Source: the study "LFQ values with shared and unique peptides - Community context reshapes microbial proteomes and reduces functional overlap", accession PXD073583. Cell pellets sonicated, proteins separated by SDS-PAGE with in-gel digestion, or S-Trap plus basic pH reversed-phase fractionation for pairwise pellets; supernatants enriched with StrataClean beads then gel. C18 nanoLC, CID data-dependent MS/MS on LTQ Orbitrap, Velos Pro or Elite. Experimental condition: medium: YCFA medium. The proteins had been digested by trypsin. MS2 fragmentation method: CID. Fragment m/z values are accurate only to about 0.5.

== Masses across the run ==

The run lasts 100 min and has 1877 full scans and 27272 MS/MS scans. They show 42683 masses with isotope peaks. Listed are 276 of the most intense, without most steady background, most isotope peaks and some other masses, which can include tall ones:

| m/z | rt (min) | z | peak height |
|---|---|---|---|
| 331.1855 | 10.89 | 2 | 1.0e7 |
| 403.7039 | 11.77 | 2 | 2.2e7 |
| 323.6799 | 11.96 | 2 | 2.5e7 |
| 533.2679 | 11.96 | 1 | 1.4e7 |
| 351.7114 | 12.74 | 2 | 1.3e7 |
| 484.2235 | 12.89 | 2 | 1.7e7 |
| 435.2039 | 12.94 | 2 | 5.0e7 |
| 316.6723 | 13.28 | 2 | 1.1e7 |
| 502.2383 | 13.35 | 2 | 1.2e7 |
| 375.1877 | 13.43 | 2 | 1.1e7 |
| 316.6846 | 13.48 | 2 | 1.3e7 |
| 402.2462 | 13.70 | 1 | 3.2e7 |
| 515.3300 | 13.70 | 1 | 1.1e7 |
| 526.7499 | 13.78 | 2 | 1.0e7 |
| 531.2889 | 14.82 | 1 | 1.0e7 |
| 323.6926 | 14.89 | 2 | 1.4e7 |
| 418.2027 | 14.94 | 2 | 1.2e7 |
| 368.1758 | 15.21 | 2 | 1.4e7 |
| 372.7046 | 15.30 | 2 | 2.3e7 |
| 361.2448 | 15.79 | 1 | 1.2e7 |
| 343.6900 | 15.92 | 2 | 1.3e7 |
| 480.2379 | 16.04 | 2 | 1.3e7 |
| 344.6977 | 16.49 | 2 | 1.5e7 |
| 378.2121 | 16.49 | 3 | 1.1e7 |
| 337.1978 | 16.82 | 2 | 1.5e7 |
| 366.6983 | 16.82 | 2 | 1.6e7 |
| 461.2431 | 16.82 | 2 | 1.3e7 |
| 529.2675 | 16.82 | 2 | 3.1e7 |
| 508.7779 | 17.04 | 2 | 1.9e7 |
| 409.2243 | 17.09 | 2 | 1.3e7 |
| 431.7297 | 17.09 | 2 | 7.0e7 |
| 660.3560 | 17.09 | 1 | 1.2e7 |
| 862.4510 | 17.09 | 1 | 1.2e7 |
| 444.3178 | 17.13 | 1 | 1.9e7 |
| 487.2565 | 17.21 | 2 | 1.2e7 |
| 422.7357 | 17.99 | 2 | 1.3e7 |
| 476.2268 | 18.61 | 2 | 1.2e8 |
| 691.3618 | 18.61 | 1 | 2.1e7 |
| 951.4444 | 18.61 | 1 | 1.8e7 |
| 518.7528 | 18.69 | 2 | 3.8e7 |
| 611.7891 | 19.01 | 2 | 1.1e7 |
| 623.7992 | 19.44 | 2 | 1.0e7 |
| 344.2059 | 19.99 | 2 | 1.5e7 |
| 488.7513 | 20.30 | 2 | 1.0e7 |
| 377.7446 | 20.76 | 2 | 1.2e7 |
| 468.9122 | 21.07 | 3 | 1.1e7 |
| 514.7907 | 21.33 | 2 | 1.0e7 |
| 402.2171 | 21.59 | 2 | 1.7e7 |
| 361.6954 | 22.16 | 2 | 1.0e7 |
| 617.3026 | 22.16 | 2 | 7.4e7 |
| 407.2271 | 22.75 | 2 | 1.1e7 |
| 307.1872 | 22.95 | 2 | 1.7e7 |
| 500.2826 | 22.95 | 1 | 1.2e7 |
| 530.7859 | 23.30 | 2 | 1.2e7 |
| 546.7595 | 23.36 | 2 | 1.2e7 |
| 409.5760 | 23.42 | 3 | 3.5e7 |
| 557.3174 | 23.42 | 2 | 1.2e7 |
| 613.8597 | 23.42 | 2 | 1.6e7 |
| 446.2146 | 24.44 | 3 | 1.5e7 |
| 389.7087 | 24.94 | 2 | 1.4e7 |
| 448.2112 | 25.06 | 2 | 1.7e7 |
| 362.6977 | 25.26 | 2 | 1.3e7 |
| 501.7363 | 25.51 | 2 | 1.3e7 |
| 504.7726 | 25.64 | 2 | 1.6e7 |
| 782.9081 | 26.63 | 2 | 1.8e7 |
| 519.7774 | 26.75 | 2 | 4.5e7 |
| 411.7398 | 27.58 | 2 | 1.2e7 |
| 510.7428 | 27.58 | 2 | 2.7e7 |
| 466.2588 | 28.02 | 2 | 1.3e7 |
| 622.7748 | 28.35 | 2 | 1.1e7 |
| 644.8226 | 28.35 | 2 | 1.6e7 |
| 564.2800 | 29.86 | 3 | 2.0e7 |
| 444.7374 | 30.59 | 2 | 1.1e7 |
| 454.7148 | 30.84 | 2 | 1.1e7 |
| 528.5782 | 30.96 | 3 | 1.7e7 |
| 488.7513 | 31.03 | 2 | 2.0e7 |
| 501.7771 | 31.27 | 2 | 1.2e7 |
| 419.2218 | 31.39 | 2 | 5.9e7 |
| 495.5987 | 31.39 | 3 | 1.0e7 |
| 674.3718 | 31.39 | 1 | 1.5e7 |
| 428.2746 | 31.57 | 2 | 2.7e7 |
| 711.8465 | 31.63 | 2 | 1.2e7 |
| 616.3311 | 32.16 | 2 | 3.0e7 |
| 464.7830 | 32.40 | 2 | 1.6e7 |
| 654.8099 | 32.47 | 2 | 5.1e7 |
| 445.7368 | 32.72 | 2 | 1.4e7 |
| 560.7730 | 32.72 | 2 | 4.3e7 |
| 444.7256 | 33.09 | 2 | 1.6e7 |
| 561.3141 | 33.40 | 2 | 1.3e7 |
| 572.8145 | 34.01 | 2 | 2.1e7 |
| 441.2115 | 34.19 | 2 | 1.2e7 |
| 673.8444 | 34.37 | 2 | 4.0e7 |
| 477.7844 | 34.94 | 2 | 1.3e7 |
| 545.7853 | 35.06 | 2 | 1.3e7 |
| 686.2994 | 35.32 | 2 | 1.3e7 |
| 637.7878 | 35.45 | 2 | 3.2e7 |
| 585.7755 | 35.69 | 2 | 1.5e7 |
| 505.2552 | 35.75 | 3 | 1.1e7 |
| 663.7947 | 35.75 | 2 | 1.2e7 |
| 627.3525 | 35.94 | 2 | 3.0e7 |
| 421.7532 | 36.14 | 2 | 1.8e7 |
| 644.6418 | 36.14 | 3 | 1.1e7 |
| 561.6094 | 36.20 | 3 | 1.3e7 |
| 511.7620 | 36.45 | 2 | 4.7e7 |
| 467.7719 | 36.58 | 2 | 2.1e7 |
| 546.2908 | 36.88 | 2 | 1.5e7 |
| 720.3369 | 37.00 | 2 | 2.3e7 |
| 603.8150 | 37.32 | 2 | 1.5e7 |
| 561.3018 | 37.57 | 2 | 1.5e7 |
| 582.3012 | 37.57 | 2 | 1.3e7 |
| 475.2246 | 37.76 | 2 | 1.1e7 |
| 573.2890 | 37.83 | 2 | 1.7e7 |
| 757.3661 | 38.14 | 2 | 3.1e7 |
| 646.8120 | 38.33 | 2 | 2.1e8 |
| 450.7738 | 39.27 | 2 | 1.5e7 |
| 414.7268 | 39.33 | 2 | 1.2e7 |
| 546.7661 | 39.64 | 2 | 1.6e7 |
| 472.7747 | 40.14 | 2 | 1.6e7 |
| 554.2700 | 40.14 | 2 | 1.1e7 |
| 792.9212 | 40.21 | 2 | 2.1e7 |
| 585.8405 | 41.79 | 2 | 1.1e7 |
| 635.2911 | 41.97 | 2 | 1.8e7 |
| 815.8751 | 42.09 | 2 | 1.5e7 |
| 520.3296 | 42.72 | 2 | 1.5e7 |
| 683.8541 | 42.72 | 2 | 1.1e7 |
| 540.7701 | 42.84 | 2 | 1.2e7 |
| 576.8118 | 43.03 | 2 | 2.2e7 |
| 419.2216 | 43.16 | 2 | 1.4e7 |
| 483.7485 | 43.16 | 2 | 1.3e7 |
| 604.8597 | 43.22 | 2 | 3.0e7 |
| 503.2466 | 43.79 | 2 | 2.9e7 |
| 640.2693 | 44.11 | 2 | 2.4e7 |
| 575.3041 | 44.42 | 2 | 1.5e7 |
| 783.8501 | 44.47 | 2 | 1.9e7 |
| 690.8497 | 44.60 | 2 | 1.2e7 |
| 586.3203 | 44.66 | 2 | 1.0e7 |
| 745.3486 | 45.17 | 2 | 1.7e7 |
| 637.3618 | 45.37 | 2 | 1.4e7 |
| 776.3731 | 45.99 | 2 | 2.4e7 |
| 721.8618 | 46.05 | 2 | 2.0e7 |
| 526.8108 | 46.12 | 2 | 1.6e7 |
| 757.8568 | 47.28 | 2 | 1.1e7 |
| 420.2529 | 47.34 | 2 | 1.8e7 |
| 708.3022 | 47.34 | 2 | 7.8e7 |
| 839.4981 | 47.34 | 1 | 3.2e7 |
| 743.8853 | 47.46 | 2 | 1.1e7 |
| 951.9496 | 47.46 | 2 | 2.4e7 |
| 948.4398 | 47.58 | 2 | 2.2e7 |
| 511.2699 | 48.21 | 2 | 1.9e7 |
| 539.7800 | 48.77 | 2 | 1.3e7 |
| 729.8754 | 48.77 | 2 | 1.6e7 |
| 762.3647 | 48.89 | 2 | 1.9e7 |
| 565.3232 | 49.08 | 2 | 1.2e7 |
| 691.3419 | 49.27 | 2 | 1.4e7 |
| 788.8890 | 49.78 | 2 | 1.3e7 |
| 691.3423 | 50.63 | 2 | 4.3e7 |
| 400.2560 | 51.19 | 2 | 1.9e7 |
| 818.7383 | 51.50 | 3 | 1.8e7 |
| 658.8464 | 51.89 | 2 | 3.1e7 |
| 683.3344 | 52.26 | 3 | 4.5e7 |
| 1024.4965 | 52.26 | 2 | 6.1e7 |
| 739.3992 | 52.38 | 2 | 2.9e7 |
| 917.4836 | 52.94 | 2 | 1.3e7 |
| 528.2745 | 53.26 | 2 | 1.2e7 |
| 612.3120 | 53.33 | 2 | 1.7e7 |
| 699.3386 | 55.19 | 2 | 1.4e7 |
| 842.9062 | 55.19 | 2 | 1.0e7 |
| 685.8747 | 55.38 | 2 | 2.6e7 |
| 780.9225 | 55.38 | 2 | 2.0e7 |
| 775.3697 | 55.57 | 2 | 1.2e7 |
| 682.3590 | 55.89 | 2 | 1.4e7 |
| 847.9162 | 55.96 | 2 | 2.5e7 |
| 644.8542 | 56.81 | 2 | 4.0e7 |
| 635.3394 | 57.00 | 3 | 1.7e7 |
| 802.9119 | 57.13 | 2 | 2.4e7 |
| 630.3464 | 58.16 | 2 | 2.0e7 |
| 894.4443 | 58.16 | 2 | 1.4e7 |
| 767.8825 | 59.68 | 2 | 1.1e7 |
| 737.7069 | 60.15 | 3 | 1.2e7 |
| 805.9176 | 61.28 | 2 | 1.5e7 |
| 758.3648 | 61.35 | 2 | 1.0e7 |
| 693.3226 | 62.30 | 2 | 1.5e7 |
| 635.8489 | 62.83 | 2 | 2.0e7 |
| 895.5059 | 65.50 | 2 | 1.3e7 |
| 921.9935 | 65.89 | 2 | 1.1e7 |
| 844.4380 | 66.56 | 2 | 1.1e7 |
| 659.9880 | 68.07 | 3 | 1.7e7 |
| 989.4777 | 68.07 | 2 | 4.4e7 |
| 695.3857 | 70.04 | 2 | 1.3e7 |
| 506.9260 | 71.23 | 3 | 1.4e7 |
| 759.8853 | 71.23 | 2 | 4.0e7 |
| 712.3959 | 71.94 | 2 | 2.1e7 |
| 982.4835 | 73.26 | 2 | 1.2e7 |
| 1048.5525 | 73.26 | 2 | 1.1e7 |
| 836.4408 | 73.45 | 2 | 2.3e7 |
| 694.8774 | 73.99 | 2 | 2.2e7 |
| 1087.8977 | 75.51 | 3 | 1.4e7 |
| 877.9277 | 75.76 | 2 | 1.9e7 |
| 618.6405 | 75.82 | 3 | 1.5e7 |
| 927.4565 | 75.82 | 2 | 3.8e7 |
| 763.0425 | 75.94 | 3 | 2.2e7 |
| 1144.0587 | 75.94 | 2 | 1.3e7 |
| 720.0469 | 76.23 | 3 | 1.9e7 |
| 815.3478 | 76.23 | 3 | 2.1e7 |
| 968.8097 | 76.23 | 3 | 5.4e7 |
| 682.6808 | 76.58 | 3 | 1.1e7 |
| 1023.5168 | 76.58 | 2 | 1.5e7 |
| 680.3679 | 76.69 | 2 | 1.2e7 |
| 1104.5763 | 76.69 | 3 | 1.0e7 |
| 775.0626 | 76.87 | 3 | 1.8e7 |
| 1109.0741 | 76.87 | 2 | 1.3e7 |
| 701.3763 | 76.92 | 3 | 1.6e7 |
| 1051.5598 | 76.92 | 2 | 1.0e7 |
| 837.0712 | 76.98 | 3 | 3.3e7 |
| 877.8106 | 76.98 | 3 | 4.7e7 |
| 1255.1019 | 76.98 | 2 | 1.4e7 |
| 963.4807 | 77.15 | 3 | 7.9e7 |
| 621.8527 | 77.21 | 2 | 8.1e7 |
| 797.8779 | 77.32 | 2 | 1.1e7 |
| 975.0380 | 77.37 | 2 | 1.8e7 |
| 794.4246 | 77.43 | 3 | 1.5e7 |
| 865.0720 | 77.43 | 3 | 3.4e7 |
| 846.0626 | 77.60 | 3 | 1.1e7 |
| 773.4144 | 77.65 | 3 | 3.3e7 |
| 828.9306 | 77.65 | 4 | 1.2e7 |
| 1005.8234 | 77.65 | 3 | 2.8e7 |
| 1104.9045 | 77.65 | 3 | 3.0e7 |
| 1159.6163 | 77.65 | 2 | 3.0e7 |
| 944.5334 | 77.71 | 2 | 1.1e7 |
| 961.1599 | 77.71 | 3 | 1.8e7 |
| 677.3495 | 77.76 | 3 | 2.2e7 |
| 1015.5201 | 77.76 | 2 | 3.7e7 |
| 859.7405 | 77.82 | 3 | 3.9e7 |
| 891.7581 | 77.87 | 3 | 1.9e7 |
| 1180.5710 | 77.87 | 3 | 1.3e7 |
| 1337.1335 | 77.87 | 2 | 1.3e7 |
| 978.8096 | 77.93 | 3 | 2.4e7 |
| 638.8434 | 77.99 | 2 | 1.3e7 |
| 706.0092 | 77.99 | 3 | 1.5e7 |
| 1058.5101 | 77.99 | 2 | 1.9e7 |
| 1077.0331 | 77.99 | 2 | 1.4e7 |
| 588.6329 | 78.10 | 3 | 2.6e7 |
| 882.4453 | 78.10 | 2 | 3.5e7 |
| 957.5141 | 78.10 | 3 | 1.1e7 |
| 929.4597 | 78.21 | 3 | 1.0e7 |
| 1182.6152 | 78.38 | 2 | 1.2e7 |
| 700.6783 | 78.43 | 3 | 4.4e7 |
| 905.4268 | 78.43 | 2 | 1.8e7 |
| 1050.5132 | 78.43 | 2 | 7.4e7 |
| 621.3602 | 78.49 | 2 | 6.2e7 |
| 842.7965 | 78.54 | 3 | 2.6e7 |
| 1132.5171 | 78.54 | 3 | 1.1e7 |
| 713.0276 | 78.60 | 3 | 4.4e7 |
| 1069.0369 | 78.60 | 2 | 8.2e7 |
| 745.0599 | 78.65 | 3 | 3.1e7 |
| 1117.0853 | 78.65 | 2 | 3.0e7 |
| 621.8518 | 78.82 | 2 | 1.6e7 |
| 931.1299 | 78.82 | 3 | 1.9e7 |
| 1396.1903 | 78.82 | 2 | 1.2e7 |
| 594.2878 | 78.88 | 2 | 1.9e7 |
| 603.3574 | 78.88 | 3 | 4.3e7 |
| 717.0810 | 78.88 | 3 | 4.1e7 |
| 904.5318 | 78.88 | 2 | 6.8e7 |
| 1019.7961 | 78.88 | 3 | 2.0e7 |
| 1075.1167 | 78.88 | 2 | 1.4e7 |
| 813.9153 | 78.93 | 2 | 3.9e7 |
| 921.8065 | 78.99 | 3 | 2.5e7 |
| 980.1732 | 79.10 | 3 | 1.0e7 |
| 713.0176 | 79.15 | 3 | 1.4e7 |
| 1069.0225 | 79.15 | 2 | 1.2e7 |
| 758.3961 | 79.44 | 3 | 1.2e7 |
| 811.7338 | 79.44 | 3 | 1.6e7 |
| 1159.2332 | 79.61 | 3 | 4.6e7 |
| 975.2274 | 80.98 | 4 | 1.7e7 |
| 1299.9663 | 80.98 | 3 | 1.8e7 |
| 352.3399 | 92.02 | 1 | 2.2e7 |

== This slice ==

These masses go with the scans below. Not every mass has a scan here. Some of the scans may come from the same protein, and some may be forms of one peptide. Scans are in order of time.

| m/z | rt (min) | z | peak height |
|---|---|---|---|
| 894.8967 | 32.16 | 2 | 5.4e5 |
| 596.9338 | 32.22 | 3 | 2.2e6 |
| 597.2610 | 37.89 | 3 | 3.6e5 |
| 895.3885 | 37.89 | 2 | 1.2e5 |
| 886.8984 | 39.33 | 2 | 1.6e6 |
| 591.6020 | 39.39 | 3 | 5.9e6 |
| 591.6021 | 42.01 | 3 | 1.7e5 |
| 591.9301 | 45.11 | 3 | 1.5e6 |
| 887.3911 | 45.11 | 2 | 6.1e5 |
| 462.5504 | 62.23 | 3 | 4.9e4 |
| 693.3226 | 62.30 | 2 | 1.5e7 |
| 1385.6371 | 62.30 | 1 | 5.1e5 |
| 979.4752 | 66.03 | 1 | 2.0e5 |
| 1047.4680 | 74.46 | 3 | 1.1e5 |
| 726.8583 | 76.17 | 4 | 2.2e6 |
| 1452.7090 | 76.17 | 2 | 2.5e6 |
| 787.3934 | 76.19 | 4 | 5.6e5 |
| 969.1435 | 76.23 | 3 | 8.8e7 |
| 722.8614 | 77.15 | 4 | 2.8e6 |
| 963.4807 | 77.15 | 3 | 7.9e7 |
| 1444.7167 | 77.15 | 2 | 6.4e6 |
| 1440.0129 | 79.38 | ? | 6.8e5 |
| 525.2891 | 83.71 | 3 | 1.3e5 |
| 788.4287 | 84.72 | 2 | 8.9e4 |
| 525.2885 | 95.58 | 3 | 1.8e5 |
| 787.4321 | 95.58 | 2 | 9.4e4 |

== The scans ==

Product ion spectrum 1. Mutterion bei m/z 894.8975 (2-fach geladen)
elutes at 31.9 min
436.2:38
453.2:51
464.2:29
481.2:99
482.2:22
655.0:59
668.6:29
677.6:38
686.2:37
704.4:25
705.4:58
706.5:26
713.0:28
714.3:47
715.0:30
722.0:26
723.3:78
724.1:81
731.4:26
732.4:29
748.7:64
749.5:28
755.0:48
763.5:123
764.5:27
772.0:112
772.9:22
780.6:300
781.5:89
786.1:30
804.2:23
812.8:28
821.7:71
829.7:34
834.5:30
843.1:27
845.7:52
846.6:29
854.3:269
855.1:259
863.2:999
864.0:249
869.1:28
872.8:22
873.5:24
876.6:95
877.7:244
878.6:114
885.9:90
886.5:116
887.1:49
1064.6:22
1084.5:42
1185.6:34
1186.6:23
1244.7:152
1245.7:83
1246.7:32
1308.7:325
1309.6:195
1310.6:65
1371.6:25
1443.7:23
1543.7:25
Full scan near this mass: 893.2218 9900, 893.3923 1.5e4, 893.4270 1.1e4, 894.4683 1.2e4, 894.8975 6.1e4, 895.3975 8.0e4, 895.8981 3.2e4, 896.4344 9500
What each peak is: 705.4: y6; 834.5: y7; 1064.6: y9; 1308.7: y11; 655.0: y11++; 780.6: y13++; 481.2: b4; 1084.5: b9; 1185.6: b10; 1371.6: b11; 1543.7: b13; 464.2: b4-NH3; 763.5: b13-H2O++; 453.2: a4; 885.9: parent-H2O++; 482.2: b4 iso1; 706.5: y6 iso1; 1186.6: b10 iso1; 1309.6: y11 iso1
Call: NDNHPM(ox)TEETWATVK
Conf.: 0.99

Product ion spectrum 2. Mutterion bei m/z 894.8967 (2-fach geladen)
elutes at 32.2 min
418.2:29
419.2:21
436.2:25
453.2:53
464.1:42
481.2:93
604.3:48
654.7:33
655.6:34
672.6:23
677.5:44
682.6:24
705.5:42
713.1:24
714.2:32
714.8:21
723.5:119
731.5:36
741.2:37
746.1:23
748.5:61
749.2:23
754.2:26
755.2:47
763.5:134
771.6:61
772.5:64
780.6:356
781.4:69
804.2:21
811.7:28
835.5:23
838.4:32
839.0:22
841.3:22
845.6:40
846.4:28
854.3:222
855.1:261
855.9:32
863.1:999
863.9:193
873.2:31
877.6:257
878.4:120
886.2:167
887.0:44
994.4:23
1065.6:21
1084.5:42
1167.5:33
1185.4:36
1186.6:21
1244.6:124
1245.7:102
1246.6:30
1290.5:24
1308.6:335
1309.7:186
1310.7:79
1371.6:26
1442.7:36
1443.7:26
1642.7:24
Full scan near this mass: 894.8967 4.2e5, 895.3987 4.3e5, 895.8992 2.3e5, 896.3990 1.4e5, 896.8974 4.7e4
The same precursor as scan 1 and at about the same time. The peaks in common include that scan's b4, b9, b10, b11, y6, y11 and y13++.
What each peak is: 418.2: y4; 604.3: y5; 705.5: y6; 1308.6: y11; 723.5: y12++; 780.6: y13++; 481.2: b4; 1084.5: b9; 1185.4: b10; 1371.6: b11; 1442.7: b12; 1642.7: b14; 1290.5: y11-H2O; 464.1: b4-NH3; 1167.5: b10-H2O; 763.5: b13-H2O++; 453.2: a4; 886.2: parent-H2O++; 1186.6: b10 iso1; 1309.7: y11 iso1; 1443.7: b12 iso1
Call: NDNHPM(ox)TEETWATVK
Conf.: 0.99

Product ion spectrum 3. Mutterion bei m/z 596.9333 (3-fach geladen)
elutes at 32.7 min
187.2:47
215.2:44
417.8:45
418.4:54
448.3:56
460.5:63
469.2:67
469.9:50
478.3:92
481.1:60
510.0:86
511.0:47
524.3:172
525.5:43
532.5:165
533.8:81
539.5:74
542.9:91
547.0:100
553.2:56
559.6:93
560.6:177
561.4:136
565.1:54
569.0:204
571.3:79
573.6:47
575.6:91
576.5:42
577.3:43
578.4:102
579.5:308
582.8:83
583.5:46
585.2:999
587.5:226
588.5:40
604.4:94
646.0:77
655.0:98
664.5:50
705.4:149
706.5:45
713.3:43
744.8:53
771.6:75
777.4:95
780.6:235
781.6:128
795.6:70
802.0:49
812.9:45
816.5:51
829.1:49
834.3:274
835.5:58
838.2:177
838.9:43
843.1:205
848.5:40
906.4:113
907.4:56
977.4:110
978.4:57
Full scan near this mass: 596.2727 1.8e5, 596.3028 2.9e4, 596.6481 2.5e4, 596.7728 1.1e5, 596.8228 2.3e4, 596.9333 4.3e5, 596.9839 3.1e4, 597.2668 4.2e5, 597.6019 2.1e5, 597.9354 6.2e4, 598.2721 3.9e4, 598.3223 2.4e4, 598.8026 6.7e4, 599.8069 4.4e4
Same neutral mass as scan 2, at another charge and at about the same time. Shared peaks include scan 2's b4, y5, y6 and y13++.
What each peak is: 604.4: y5; 705.4: y6; 834.3: y7; 417.8: y7++; 655.0: y11++; 780.6: y13++; 838.2: y14++; 481.1: b4; 578.4: b5; 478.3: b8++; 542.9: b9++; 533.8: b9-H2O++; 585.2: b10-NH3++; 706.5: y6 iso1; 835.5: y7 iso1
Call: NDNHPM(ox)TEETWATVK
Conf.: 0.99

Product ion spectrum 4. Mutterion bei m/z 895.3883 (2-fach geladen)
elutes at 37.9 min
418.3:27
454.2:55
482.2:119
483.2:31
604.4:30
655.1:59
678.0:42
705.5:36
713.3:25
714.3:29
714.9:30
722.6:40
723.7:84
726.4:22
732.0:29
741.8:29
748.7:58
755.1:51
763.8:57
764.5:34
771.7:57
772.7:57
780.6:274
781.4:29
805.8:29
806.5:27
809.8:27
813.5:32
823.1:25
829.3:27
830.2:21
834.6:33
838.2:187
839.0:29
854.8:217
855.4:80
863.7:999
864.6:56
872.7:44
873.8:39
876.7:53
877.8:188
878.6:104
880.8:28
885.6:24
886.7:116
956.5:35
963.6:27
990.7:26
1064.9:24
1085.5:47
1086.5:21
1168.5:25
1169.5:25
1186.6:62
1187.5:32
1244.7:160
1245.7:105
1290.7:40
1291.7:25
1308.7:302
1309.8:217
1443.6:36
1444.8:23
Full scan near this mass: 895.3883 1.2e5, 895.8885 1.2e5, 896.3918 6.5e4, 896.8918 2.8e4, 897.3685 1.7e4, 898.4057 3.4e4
Compared with scan 1, the neutral mass is about 0.98 Da heavier. Recurring here: that scan's y6, y7, y11 and y13++.
What each peak is: 418.3: y4; 604.4: y5; 705.5: y6; 834.6: y7; 963.6: y8; 1308.7: y11; 723.7: y12++; 780.6: y13++; 838.2: y14++; 482.2: b4; 726.4: b6; 956.5: b8; 1085.5: b9; 1186.6: b10; 1443.6: b12; 1290.7: y11-H2O; 1168.5: b10-H2O; 454.2: a4; 886.7: parent-H2O++; 483.2: b4 iso1; 1086.5: b9 iso1; 1187.5: b10 iso1; 1309.8: y11 iso1; 1444.8: b12 iso1
Call: N(deam)DNHPM(ox)TEETWATVK
Conf.: 0.55
Other possibilities: NDN(deam)HPM(ox)TEETWATVK (0.40)
The fragments leave the site open.

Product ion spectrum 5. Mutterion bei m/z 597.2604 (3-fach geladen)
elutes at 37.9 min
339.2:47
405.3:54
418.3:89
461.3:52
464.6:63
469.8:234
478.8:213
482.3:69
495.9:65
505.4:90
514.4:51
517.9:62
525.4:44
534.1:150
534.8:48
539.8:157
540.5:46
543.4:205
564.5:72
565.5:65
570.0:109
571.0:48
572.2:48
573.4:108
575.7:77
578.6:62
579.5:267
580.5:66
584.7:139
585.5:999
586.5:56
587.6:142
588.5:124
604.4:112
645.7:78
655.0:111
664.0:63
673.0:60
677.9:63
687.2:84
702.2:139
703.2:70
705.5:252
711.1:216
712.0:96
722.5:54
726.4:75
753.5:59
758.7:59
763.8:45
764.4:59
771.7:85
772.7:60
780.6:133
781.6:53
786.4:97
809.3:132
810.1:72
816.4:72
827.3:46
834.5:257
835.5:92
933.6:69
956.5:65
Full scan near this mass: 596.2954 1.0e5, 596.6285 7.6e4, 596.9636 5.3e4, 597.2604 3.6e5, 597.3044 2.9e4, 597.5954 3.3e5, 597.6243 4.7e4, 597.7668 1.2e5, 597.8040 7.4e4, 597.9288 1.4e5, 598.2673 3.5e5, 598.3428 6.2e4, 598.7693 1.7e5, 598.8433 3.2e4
Compared with scan 1, this peptide measures about 0.98 Da heavier. Recurring here: that scan's y6, y7, y11++ and y13++.
What each peak is: 418.3: y4; 604.4: y5; 705.5: y6; 834.5: y7; 655.0: y11++; 780.6: y13++; 726.4: b6; 827.3: b7; 956.5: b8; 478.8: b8++; 543.4: b9++; 722.5: b12++; 469.8: b8-H2O++; 835.5: y7 iso1
Call: N(deam)DNHPM(ox)TEETWATVK
Conf.: 0.50
Other possibilities: NDN(deam)HPM(ox)TEETWATVK (0.45)
The fragments leave the site open.

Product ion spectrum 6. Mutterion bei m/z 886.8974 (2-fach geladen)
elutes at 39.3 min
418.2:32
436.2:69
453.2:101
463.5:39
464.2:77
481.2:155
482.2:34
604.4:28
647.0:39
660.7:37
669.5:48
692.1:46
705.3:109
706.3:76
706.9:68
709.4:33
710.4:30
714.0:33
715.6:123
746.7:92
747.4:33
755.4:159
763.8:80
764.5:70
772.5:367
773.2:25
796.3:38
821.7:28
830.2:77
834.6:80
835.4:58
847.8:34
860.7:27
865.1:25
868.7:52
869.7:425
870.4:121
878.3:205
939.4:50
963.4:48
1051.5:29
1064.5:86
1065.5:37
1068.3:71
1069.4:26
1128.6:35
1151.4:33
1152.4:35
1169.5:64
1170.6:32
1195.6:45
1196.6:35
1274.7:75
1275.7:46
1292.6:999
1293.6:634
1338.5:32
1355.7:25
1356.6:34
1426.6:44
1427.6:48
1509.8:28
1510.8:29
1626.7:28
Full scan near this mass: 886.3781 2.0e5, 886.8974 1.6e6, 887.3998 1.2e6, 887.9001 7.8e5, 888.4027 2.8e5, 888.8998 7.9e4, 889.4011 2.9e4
Relative to scan 3, the neutral mass is about 16.00 Da lighter. Shared peaks include that scan's b4, y5, y6 and y7. Moved by the same mass, divided by the ion's charge: that scan's y11++ to 647.0, y13++ to 772.5.
What each peak is: 418.2: y4; 604.4: y5; 705.3: y6; 834.6: y7; 963.4: y8; 1064.5: y9; 1195.6: y10; 1292.6: y11; 647.0: y11++; 715.6: y12++; 772.5: y13++; 481.2: b4; 709.4: b6; 939.4: b8; 1068.3: b9; 1169.5: b10; 1355.7: b11; 1426.6: b12; 1626.7: b14; 1274.7: y11-H2O; 464.2: b4-NH3; 692.1: b6-NH3; 1051.5: b9-NH3; 1151.4: b10-H2O; 1152.4: b10-NH3; 1338.5: b11-NH3; 755.4: b13-H2O++; 453.2: a4; 1065.5: y9 iso1; 1069.4: b9 iso1; 1170.6: b10 iso1; 1196.6: y10 iso1; 1293.6: y11 iso1; 1427.6: b12 iso1
Call: NDNHPMTEETWATVK
Conf.: 0.99

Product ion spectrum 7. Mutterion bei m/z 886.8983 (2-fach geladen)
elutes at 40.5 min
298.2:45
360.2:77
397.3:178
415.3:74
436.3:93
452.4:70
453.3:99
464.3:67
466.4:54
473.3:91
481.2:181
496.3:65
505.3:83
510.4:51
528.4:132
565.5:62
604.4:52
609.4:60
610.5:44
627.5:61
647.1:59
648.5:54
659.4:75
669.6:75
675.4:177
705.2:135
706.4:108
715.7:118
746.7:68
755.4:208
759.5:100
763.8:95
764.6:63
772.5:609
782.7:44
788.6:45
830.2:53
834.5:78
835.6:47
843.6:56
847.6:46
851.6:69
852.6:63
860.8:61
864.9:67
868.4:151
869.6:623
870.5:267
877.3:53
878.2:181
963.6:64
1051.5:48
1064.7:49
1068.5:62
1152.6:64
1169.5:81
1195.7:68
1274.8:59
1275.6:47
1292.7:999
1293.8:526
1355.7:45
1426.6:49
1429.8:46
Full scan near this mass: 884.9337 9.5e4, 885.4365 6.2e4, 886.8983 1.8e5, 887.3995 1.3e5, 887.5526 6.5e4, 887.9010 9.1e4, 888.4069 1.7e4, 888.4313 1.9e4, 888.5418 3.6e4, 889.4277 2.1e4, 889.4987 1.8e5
The same precursor as scan 6. Shared peaks include that scan's y5, y7, y8, y9, y10, y11, y12++ and y13++.
What each peak is: 604.4: y5; 834.5: y7; 963.6: y8; 1064.7: y9; 1195.7: y10; 1292.7: y11; 1429.8: y12; 715.7: y12++; 772.5: y13++; 481.2: b4; 1068.5: b9; 1169.5: b10; 1355.7: b11; 1426.6: b12; 473.3: y8-H2O++; 464.3: b4-NH3; 1051.5: b9-NH3; 755.4: b13-H2O++; 453.3: a4; 878.2: parent-H2O++; 835.6: y7 iso1; 1293.8: y11 iso1
Call: NDNHPMTEETWATVK
Conf.: 0.99

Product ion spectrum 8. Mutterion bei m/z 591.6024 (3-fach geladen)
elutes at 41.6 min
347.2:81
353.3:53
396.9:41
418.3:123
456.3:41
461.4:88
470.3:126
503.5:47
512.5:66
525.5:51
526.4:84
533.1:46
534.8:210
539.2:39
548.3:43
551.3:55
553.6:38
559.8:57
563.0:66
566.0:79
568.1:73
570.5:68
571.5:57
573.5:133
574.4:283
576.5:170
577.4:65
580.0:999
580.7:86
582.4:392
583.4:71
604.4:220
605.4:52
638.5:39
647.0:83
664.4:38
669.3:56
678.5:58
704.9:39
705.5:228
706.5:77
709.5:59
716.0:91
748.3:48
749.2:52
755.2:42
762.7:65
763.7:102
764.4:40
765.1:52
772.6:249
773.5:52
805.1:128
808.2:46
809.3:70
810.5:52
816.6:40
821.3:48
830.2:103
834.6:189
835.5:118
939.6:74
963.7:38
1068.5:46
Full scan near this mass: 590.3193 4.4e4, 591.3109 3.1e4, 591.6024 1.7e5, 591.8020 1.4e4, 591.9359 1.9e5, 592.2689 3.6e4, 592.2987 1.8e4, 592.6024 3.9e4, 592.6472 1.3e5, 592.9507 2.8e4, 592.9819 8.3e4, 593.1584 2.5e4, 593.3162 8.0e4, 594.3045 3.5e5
Same neutral mass as scan 7, in a different charge state. Shared peaks include scan 7's b9, y5, y7, y8 and y13++.
What each peak is: 347.2: y3; 418.3: y4; 604.4: y5; 705.5: y6; 834.6: y7; 963.7: y8; 647.0: y11++; 772.6: y13++; 830.2: y14++; 709.5: b6; 939.6: b8; 470.3: b8++; 1068.5: b9; 534.8: b9++; 678.5: b11++; 461.4: b8-H2O++; 576.5: b10-H2O++; 805.1: b14-H2O++; 605.4: y5 iso1; 706.5: y6 iso1; 835.5: y7 iso1
Call: NDNHPMTEETWATVK
Conf.: 0.99

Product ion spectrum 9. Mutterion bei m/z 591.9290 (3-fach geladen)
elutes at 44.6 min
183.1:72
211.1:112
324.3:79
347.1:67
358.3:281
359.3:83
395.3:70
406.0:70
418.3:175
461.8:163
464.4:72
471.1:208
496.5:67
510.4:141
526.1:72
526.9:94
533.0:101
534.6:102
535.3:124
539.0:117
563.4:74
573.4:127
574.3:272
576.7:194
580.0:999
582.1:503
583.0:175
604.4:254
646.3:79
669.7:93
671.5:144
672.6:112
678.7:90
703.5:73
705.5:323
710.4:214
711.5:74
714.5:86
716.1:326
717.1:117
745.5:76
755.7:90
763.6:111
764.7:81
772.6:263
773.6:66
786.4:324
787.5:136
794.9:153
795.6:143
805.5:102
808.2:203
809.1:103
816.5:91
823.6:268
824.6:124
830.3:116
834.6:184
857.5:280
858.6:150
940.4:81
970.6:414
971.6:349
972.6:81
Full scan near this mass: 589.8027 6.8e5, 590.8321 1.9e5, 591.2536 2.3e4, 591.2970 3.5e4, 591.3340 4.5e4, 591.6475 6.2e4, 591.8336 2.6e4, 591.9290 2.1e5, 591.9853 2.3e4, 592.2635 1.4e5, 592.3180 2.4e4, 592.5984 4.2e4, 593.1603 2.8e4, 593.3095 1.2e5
Relative to scan 8, the neutral mass is about 0.98 Da heavier. Recurring here: scan 8's y4, y5, y6 and y7.
What each peak is: 418.3: y4; 604.4: y5; 705.5: y6; 834.6: y7; 533.0: y9++; 710.4: b6; 940.4: b8; 535.3: b9++; 714.5: b12++; 816.5: y7-H2O; 464.4: b4-H2O; 461.8: b8-H2O++; 805.5: b14-H2O++; 711.5: b6 iso1
Call: NDN(deam)HPMTEETWATVK
Conf.: 0.65
Other possibilities: N(deam)DNHPMTEETWATVK (0.25)
The fragments leave the site open.

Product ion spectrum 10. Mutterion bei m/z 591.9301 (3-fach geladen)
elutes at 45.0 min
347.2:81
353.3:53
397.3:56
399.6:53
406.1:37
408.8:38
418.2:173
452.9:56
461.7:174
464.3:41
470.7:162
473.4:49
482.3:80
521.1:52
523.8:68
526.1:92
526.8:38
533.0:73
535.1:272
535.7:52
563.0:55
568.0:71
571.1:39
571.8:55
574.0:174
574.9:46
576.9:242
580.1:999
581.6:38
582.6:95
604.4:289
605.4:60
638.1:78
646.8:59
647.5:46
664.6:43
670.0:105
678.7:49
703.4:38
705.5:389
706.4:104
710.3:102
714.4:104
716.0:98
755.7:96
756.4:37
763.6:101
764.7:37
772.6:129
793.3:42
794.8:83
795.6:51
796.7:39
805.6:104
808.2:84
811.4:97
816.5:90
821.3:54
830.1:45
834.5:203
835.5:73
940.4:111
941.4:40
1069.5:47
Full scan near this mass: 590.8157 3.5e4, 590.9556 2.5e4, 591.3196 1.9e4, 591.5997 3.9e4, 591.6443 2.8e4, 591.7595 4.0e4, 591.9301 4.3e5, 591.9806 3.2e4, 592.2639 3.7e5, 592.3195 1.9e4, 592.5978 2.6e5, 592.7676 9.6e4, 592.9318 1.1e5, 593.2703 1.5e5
Compared with scan 8, this peptide measures about 0.98 Da heavier. The peaks in common include that scan's b8++, b9++, y3, y5, y6, y7, y13++ and y14++.
What each peak is: 347.2: y3; 604.4: y5; 705.5: y6; 353.3: y6++; 834.5: y7; 533.0: y9++; 772.6: y13++; 830.1: y14++; 710.3: b6; 811.4: b7; 940.4: b8; 470.7: b8++; 1069.5: b9; 535.1: b9++; 714.4: b12++; 816.5: y7-H2O; 763.6: y13-H2O++; 793.3: b7-H2O; 461.7: b8-H2O++; 576.9: b10-H2O++; 670.0: b11-H2O++; 805.6: b14-H2O++; 605.4: y5 iso1; 706.4: y6 iso1; 835.5: y7 iso1; 941.4: b8 iso1
Call: N(deam)DNHPMTEETWATVK
Conf.: 0.60
Other possibilities: NDN(deam)HPMTEETWATVK (0.35)
The fragments leave the site open.

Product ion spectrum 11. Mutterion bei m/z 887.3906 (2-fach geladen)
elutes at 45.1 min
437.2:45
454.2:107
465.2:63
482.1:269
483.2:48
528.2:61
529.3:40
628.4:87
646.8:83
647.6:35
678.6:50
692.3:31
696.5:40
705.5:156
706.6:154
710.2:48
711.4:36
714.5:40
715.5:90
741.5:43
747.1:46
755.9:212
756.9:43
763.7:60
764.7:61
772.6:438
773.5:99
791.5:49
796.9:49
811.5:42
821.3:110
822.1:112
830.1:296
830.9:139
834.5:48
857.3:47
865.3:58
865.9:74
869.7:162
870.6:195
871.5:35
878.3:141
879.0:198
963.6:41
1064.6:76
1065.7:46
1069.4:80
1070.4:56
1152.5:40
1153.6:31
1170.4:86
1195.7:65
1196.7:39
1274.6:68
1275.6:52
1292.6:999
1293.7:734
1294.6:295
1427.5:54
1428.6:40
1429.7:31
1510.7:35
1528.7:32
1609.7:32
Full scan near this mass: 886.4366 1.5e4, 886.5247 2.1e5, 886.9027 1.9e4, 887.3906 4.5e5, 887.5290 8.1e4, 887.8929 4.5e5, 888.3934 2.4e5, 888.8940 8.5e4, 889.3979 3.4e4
What each peak is: 705.5: y6; 834.5: y7; 963.6: y8; 1064.6: y9; 1195.7: y10; 1292.6: y11; 646.8: y11++; 715.5: y12++; 772.6: y13++; 482.1: b4; 710.2: b6; 811.5: b7; 1069.4: b9; 1170.4: b10; 1427.5: b12; 1528.7: b13; 1274.6: y11-H2O; 465.2: b4-NH3; 692.3: b6-H2O; 1152.5: b10-H2O; 1510.7: b13-H2O; 1609.7: b14-H2O; 454.2: a4; 878.3: parent-H2O++; 483.2: b4 iso1; 1065.7: y9 iso1; 1070.4: b9 iso1; 1196.7: y10 iso1; 1293.7: y11 iso1; 1428.6: b12 iso1
Call: NDN(deam)HPMTEETWATVK
Conf.: 0.50
Other possibilities: N(deam)DNHPMTEETWATVK (0.45)
The fragments leave the site open.

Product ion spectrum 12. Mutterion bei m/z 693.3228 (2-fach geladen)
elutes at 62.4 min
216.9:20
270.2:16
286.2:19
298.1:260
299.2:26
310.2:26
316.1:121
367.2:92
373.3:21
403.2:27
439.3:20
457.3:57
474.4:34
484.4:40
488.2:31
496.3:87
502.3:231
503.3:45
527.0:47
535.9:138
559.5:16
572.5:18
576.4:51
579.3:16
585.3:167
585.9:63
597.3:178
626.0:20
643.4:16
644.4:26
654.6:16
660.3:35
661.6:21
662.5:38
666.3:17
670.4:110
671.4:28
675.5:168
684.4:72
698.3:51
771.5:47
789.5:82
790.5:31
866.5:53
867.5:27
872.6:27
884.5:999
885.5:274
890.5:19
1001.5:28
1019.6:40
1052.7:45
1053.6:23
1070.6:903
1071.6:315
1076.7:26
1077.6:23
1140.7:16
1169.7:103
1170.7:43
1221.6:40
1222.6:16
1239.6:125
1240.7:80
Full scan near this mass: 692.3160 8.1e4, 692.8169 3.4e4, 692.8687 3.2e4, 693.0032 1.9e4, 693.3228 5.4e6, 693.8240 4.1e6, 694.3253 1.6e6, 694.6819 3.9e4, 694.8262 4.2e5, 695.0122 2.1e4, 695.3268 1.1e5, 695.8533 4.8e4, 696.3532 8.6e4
What each peak is: 310.2: y2; 367.2: y3; 496.3: y4; 597.3: y5; 698.3: y6; 884.5: y7; 1070.6: y8; 535.9: y8++; 1169.7: y9; 585.3: y9++; 316.1: b3; 502.3: b4; 789.5: b6; 890.5: b7; 1019.6: b8; 1076.7: b9; 1239.6: b10; 579.3: y5-H2O; 866.5: y7-H2O; 298.1: b3-H2O; 484.4: b4-H2O; 670.4: b5-H2O; 771.5: b6-H2O; 872.6: b7-H2O; 1001.5: b8-H2O; 1221.6: b10-H2O; 474.4: a4; 660.3: a5; 684.4: parent-H2O++; 503.3: b4 iso1; 671.4: b5-H2O iso1; 790.5: b6 iso1; 867.5: y7-H2O iso1; 885.5: y7 iso1; 1071.6: y8 iso1; 1077.6: b9 iso1; 1170.7: y9 iso1; 1240.7: b10 iso1
Call: DTVWWTTEGYK
Conf.: 0.99

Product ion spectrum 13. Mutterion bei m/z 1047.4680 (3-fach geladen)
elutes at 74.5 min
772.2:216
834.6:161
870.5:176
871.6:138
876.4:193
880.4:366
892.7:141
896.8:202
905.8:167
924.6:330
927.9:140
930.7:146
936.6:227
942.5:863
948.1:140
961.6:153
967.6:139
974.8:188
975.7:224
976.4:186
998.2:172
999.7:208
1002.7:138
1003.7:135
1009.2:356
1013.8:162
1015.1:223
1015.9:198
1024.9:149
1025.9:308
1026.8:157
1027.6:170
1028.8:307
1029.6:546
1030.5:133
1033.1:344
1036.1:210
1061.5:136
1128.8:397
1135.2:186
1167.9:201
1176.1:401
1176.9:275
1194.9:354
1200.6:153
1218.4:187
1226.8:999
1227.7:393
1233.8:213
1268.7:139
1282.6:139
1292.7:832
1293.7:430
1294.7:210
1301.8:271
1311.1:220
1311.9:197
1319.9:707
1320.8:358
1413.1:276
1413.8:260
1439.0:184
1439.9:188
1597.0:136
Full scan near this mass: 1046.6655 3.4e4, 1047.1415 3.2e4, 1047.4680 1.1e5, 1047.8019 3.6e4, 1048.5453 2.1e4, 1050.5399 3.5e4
What each peak is: 834.6: y7; 1292.7: y11; 1033.1: y17++; 1061.5: y18++; 1226.8: y21++; 1319.9: y22++; 880.4: y22+++; 1413.1: y23++; 975.7: y24+++; 1009.2: y25+++; 942.5: y23+++ or y16-H2O++; 1293.7: y11 iso1
Call: DTVWWTTEGYKN(deam)DNHPMTEETWATVK
Conf.: 0.55
Other possibilities: DTVWWTTEGYKNDN(deam)HPMTEETWATVK (0.25)
The fragments leave the site open.

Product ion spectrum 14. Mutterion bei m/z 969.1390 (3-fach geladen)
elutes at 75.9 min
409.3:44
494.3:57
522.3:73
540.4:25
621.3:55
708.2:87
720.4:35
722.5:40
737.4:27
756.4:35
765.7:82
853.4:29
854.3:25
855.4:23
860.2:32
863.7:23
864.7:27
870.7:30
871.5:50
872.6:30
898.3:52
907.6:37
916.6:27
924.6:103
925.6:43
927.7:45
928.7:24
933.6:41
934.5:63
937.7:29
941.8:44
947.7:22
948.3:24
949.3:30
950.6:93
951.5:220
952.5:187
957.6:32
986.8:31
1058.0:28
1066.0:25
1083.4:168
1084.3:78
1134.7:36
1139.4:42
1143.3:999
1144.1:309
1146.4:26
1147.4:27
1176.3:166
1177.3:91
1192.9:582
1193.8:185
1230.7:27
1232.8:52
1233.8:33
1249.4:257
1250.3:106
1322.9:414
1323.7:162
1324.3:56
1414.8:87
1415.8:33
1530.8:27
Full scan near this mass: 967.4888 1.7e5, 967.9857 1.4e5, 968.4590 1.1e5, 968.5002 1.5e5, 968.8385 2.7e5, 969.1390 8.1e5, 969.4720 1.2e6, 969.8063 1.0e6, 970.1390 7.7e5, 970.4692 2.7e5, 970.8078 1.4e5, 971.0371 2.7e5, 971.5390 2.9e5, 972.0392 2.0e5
What each peak is: 1414.8: y12; 708.2: y12++; 765.7: y13++; 986.8: y17++; 1143.3: y20++; 1192.9: y21++; 1249.4: y22++; 1322.9: y23++; 409.3: b3; 522.3: b4; 621.3: b5; 934.5: b8; 916.6: b8-H2O; 494.3: a4; 1415.8: y12 iso1
Call: NM(ox)FIVPTDEELAN(deam)FKPDFVVYNASK
Conf.: 0.60
Other possibilities: NM(ox)FIVPTDEELANFKPDFVVYN(deam)ASK (0.15)
The fragments leave the site open.

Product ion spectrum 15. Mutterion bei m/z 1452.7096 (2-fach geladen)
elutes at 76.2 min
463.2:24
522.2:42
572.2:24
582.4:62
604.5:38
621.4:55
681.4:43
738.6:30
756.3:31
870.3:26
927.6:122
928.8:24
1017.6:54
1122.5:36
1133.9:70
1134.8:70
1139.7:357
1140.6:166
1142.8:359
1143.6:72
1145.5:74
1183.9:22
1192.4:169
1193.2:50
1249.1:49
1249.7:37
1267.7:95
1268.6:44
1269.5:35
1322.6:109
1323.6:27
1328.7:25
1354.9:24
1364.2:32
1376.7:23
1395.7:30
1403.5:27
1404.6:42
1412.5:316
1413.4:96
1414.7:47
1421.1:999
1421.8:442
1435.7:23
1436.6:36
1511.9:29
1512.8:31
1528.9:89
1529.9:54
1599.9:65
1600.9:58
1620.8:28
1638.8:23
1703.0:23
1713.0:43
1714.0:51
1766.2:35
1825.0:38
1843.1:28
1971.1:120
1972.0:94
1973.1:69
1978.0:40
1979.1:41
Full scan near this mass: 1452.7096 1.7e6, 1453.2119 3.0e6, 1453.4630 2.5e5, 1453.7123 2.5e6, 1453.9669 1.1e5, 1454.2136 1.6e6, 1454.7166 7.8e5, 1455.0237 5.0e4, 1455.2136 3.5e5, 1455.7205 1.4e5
What each peak is: 582.4: y5; 681.4: y6; 927.6: y8; 1139.7: y10; 1267.7: y11; 1414.7: y12; 1528.9: y13; 1599.9: y14; 1713.0: y15; 1971.1: y17; 1142.8: y20++; 1192.4: y21++; 1322.6: y23++; 621.4: b5; 1376.7: b12; 1978.0: b17; 1249.7: y11-H2O; 1511.9: y13-NH3; 1825.0: y16-NH3; 604.5: b5-NH3; 1620.8: b14-NH3; 928.8: y8 iso1; 1140.6: y10 iso1; 1268.6: y11 iso1; 1512.8: y13-NH3 iso1; 1529.9: y13 iso1; 1600.9: y14 iso1; 1714.0: y15 iso1; 1972.0: y17 iso1; 1979.1: b17 iso1
Call: NM(ox)FIVPTDEELANFKPDFVVYNASK
Conf.: 0.99

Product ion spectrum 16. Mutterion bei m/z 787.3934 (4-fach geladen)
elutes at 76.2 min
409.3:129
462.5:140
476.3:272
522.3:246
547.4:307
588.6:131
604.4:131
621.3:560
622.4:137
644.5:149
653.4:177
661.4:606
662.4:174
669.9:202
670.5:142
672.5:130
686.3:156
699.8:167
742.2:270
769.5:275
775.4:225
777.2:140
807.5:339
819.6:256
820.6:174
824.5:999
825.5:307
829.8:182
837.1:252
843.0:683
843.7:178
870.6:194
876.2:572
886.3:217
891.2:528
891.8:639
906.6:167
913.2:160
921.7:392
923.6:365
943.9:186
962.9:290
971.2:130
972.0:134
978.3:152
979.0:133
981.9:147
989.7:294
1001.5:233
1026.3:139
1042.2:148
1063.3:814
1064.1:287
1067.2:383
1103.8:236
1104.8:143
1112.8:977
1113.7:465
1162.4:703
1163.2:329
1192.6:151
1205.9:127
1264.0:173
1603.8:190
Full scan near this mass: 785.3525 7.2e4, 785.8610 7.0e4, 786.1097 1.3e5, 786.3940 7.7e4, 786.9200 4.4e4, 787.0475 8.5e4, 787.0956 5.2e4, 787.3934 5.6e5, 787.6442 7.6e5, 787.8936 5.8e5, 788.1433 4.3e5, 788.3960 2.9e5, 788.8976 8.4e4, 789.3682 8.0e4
Compared with scan 15, this peptide measures about 242.14 Da heavier. Recurring here: that scan's b5. Shifted by that mass, divided by the ion's charge: scan 15's y5 to 824.5 (y7 here), y6 to 923.6 (y8 here), y20++ to 1264.0 (y22++ here).
What each peak is: 476.3: y4; 547.4: y5; 661.4: y6; 824.5: y7; 923.6: y8; 462.5: y8++; 886.3: y15++; 921.7: y16++; 978.3: y17++; 1264.0: y22++; 843.0: y22+++; 876.2: y23+++; 409.3: b3; 522.3: b4; 621.3: b5; 1192.6: b10; 989.7: b17++; 1063.3: b18++; 1112.8: b19++; 1162.4: b20++; 604.4: b5-NH3; 1103.8: b19-H2O++; 819.6: b14++ or b7; 906.6: y8-NH3 or a8; 622.4: b5 iso1; 662.4: y6 iso1; 825.5: y7 iso1
Call: NM(ox)FIVPTDEELANFKPDFVVYNASK(carb)AK
Conf.: 0.90

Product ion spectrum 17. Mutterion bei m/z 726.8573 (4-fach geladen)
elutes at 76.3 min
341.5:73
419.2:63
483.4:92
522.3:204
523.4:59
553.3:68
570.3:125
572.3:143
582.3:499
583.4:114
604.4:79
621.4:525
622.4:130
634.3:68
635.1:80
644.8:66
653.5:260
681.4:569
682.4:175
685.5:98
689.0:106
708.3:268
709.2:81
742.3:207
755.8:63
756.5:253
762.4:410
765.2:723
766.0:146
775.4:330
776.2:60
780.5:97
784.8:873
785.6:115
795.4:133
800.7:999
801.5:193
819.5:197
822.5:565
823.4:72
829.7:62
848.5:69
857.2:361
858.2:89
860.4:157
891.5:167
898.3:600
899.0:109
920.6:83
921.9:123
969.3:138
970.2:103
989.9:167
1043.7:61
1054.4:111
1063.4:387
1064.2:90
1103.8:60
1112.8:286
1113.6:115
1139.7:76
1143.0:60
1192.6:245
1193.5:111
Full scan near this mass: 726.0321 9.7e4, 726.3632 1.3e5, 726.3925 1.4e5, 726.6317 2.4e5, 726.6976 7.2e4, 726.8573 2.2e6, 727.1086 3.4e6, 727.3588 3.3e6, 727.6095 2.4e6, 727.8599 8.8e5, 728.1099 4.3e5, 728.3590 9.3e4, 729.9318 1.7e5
The same neutral mass as scan 15, in a different charge state and at about the same time. Recurring here: scan 15's b5, y5, y6 and y10.
What each peak is: 419.2: y4; 582.3: y5; 681.4: y6; 341.5: y6++; 780.5: y7; 1139.7: y10; 634.3: y11++; 708.3: y12++; 765.2: y13++; 800.7: y14++; 857.2: y15++; 921.9: y16++; 1043.7: y18++; 795.4: y21+++; 522.3: b4; 621.4: b5; 653.5: b11++; 689.0: b12++; 989.9: b17++; 1112.8: b19++; 604.4: b5-NH3; 762.4: y20+++ or y7-H2O; 819.5: b7 or b14++; 1063.4: b18++ or b9; 523.4: b4 iso1; 583.4: y5 iso1; 622.4: b5 iso1; 682.4: y6 iso1
Call: NM(ox)FIVPTDEELANFKPDFVVYNASK
Conf.: 0.99

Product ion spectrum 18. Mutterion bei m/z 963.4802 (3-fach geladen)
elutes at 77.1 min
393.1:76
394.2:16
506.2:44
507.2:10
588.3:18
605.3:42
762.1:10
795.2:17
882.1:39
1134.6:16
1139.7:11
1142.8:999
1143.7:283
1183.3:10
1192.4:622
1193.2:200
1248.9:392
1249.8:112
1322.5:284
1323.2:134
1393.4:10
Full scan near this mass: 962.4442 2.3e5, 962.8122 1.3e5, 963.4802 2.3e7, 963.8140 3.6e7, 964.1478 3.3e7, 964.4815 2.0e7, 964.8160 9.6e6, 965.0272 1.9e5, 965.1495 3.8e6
Compared with scan 15, the neutral mass is about 15.99 Da lighter. Recurring here: scan 15's y20++, y21++ and y23++. Moved by the same mass: that scan's b5 to 605.3.
What each peak is: 1142.8: y20++; 1192.4: y21++; 1248.9: y22++; 1322.5: y23++; 882.1: y23+++; 393.1: b3; 506.2: b4; 605.3: b5; 394.2: b3 iso1; 507.2: b4 iso1
Call: NMFIVPTDEELANFKPDFVVYNASK
Conf.: 0.60

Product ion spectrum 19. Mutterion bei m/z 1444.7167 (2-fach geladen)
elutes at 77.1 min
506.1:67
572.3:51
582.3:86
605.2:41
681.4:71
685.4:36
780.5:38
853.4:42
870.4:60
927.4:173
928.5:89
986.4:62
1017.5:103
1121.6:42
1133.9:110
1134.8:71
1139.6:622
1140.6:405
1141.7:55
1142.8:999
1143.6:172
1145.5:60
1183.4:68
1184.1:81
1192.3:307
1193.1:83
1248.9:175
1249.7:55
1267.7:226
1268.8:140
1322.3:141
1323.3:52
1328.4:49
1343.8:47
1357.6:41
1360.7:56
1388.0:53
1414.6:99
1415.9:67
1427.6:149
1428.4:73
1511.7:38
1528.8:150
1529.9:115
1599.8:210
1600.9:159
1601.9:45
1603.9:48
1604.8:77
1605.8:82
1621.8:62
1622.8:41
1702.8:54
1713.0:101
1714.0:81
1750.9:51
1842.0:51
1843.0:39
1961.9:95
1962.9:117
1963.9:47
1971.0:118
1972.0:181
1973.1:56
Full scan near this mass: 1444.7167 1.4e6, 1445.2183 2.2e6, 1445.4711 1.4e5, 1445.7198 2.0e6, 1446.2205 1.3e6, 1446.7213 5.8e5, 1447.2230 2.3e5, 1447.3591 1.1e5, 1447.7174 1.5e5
Compared with scan 17, the neutral mass is about 15.98 Da lighter. Recurring here: that scan's y5, y6, y7 and y10. Moved by the same mass: scan 17's b4 to 506.1, b5 to 605.2.
What each peak is: 582.3: y5; 681.4: y6; 780.5: y7; 927.4: y8; 1139.6: y10; 1267.7: y11; 1414.6: y12; 1528.8: y13; 1599.8: y14; 1713.0: y15; 1842.0: y16; 1971.0: y17; 1142.8: y20++; 1192.3: y21++; 1248.9: y22++; 1322.3: y23++; 506.1: b4; 605.2: b5; 1360.7: b12; 1621.8: b14; 1961.9: b17; 1121.6: y10-H2O; 1511.7: y13-NH3; 685.4: b6-NH3; 1603.9: b14-H2O; 1604.8: b14-NH3; 928.5: y8 iso1; 1140.6: y10 iso1; 1268.8: y11 iso1; 1529.9: y13 iso1; 1600.9: y14 iso1; 1605.8: b14-NH3 iso1; 1622.8: b14 iso1; 1714.0: y15 iso1; 1843.0: y16 iso1; 1962.9: b17 iso1
Call: NMFIVPTDEELANFKPDFVVYNASK
Conf.: 0.99

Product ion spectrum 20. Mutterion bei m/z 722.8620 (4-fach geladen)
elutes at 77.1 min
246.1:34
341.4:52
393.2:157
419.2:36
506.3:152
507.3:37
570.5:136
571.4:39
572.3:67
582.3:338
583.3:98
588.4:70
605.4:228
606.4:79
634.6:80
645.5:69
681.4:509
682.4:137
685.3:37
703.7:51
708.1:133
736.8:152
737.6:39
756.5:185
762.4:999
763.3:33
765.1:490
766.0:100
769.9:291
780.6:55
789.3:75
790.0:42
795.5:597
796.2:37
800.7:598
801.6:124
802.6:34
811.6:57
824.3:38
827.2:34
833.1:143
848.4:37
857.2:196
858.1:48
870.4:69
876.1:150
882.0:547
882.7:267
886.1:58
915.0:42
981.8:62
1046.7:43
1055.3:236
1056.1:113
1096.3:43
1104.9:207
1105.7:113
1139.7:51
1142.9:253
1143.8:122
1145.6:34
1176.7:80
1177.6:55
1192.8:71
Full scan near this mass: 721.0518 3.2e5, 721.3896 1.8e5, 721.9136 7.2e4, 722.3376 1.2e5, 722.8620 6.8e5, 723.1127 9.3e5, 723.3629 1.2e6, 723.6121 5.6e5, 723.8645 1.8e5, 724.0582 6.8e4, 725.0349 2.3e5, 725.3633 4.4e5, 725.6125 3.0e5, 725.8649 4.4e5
Same neutral mass as scan 19, in a different charge state and at about the same time. Recurring here: scan 19's b4, b5, y5, y6, y7, y10 and y20++.
What each peak is: 419.2: y4; 582.3: y5; 681.4: y6; 341.4: y6++; 780.6: y7; 1139.7: y10; 570.5: y10++; 634.6: y11++; 708.1: y12++; 765.1: y13++; 800.7: y14++; 857.2: y15++; 1142.9: y20++; 795.5: y21+++; 833.1: y22+++; 882.0: y23+++; 246.1: b2; 393.2: b3; 506.3: b4; 605.4: b5; 1176.7: b10; 811.6: b14++; 1055.3: b18++; 1104.9: b19++; 685.3: b6-NH3; 915.0: b16-H2O++; 762.4: y20+++ or y7-H2O; 507.3: b4 iso1; 583.3: y5 iso1; 606.4: b5 iso1; 682.4: y6 iso1; 1177.6: b10 iso1
Call: NMFIVPTDEELANFKPDFVVYNASK
Conf.: 0.99

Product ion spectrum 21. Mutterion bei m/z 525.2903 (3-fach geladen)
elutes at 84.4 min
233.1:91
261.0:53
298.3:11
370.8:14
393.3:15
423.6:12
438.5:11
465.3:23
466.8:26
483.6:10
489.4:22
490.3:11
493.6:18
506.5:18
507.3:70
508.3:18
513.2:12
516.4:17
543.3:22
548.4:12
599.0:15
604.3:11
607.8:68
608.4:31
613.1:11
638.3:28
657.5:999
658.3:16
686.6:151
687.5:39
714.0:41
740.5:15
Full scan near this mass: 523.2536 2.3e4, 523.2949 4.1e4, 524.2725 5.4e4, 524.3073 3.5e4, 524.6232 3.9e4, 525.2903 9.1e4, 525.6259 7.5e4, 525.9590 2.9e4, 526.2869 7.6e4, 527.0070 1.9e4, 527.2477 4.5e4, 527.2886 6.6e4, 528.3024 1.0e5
What each peak is: 543.3: y9++; 607.8: y10++; 657.5: y11++; 714.0: y12++; 261.0: b2; 489.4: b4; 233.1: a2
Call: FIVEVAWQAHFVK
Conf.: 0.99

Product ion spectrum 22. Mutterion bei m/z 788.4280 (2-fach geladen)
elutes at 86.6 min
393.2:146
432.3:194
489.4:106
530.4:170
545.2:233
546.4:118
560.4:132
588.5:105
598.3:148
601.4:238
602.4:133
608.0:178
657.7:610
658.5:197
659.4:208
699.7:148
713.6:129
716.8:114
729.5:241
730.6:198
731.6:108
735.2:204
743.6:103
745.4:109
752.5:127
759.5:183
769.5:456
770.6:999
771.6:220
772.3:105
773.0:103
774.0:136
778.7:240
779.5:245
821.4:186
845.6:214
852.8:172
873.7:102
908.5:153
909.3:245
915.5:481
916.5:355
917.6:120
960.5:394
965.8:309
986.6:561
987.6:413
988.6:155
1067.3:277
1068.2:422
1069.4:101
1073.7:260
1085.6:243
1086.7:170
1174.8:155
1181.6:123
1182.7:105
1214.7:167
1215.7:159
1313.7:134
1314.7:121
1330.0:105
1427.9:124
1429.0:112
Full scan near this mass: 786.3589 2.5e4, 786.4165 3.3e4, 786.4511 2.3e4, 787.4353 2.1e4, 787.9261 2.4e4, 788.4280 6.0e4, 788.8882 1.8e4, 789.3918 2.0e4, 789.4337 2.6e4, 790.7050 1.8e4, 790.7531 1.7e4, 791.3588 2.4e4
What each peak is: 393.2: y3; 530.4: y4; 601.4: y5; 729.5: y6; 915.5: y7; 986.6: y8; 1085.6: y9; 1214.7: y10; 608.0: y10++; 1313.7: y11; 657.7: y11++; 489.4: b4; 588.5: b5; 659.4: b6; 845.6: b7; 1181.6: b10; 1427.9: b12; 560.4: a5; 778.7: parent-H2O++; 916.5: y7 iso1; 987.6: y8 iso1; 1086.7: y9 iso1; 1182.7: b10 iso1; 1215.7: y10 iso1; 1314.7: y11 iso1; 1429.0: b12 iso1
Call: FIVEVAWQAHFVK at M+2
Conf.: 0.80
Other possibilities: FIVEVAWQ(deam)AHFVK at M+1 (0.10)
The 1 Da shift has two readings: isotope or deamidation.

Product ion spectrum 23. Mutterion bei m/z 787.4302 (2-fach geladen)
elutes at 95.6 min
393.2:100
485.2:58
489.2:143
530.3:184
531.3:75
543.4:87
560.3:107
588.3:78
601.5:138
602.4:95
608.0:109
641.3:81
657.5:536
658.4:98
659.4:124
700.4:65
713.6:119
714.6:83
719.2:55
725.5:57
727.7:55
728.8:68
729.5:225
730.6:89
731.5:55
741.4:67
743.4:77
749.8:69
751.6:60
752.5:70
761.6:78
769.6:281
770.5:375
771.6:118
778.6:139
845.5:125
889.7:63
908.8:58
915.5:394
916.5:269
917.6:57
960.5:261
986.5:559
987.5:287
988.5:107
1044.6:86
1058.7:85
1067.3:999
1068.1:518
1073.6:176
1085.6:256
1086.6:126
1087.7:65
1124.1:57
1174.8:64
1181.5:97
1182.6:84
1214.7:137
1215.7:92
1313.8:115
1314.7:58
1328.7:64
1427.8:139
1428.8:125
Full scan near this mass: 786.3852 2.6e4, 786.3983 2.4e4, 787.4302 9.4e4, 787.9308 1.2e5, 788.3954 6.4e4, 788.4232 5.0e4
Same neutral mass as scan 21, at another charge, but 11 min later. Recurring here: scan 21's b4, y9++, y10++ and y11++.
What each peak is: 393.2: y3; 530.3: y4; 601.5: y5; 729.5: y6; 915.5: y7; 986.5: y8; 1085.6: y9; 543.4: y9++; 1214.7: y10; 608.0: y10++; 1313.8: y11; 657.5: y11++; 489.2: b4; 588.3: b5; 659.4: b6; 845.5: b7; 1044.6: b9; 1181.5: b10; 1328.7: b11; 1427.8: b12; 641.3: b6-H2O; 560.3: a5; 778.6: parent-H2O++; 531.3: y4 iso1; 730.6: y6 iso1; 916.5: y7 iso1; 987.5: y8 iso1; 1086.6: y9 iso1; 1182.6: b10 iso1; 1215.7: y10 iso1; 1314.7: y11 iso1; 1428.8: b12 iso1
Call: FIVEVAWQAHFVK
Conf.: 0.99

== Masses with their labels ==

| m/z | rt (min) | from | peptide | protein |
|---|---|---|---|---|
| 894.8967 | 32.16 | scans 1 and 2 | NDNHPM(ox)TEETWATVK | pckA |
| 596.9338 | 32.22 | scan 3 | NDNHPM(ox)TEETWATVK | pckA |
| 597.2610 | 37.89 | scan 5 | N(deam)DNHPM(ox)TEETWATVK (site uncertain) | pckA |
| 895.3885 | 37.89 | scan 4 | N(deam)DNHPM(ox)TEETWATVK (site uncertain) | pckA |
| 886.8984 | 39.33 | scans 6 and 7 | NDNHPMTEETWATVK | pckA |
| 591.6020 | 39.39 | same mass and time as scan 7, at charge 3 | NDNHPMTEETWATVK | pckA |
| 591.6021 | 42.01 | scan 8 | NDNHPMTEETWATVK | pckA |
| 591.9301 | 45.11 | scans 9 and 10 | NDN(deam)HPMTEETWATVK (site uncertain) | pckA |
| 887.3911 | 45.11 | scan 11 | NDN(deam)HPMTEETWATVK (site uncertain) | pckA |
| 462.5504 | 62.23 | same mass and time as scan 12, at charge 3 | DTVWWTTEGYK | pckA |
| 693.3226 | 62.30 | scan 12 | DTVWWTTEGYK | pckA |
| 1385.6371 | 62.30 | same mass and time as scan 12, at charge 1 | DTVWWTTEGYK | pckA |
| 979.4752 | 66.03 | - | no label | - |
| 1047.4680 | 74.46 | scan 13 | DTVWWTTEGYKN(deam)DNHPMTEETWATVK (uncertain) | pckA, if the peptide is right |
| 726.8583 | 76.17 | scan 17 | NM(ox)FIVPTDEELANFKPDFVVYNASK | pckA |
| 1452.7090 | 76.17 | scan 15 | NM(ox)FIVPTDEELANFKPDFVVYNASK | pckA |
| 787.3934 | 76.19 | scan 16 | NM(ox)FIVPTDEELANFKPDFVVYNASK(carb)AK | pckA |
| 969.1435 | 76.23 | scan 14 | NM(ox)FIVPTDEELAN(deam)FKPDFVVYNASK (uncertain) | pckA, if the peptide is right |
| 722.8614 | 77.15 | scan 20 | NMFIVPTDEELANFKPDFVVYNASK | pckA |
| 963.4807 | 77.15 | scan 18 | NMFIVPTDEELANFKPDFVVYNASK (uncertain) | pckA, if the peptide is right |
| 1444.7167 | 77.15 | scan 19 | NMFIVPTDEELANFKPDFVVYNASK | pckA |
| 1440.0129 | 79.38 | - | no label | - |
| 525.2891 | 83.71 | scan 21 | FIVEVAWQAHFVK | pckA |
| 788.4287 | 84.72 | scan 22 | FIVEVAWQAHFVK at M+2 (uncertain) | pckA |
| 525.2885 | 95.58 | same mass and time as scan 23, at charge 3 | FIVEVAWQAHFVK | pckA |
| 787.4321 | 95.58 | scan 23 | FIVEVAWQAHFVK | pckA |

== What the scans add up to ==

- Scans 1, 2, 3, 4, 5, 6, 7, 8, 9, 10, 11, 12, 15, 16, 17, 19, 20, 21, 22 and 23: 5 peptides of Phosphoenolpyruvate carboxykinase (ATP) (pckA, A0A1M6AEM9, Butyrivibrio fibrisolvens). These scans cover residues 74-99 and 130-169 of its 537 residues. Scans 13, 14 and 18 may belong here too.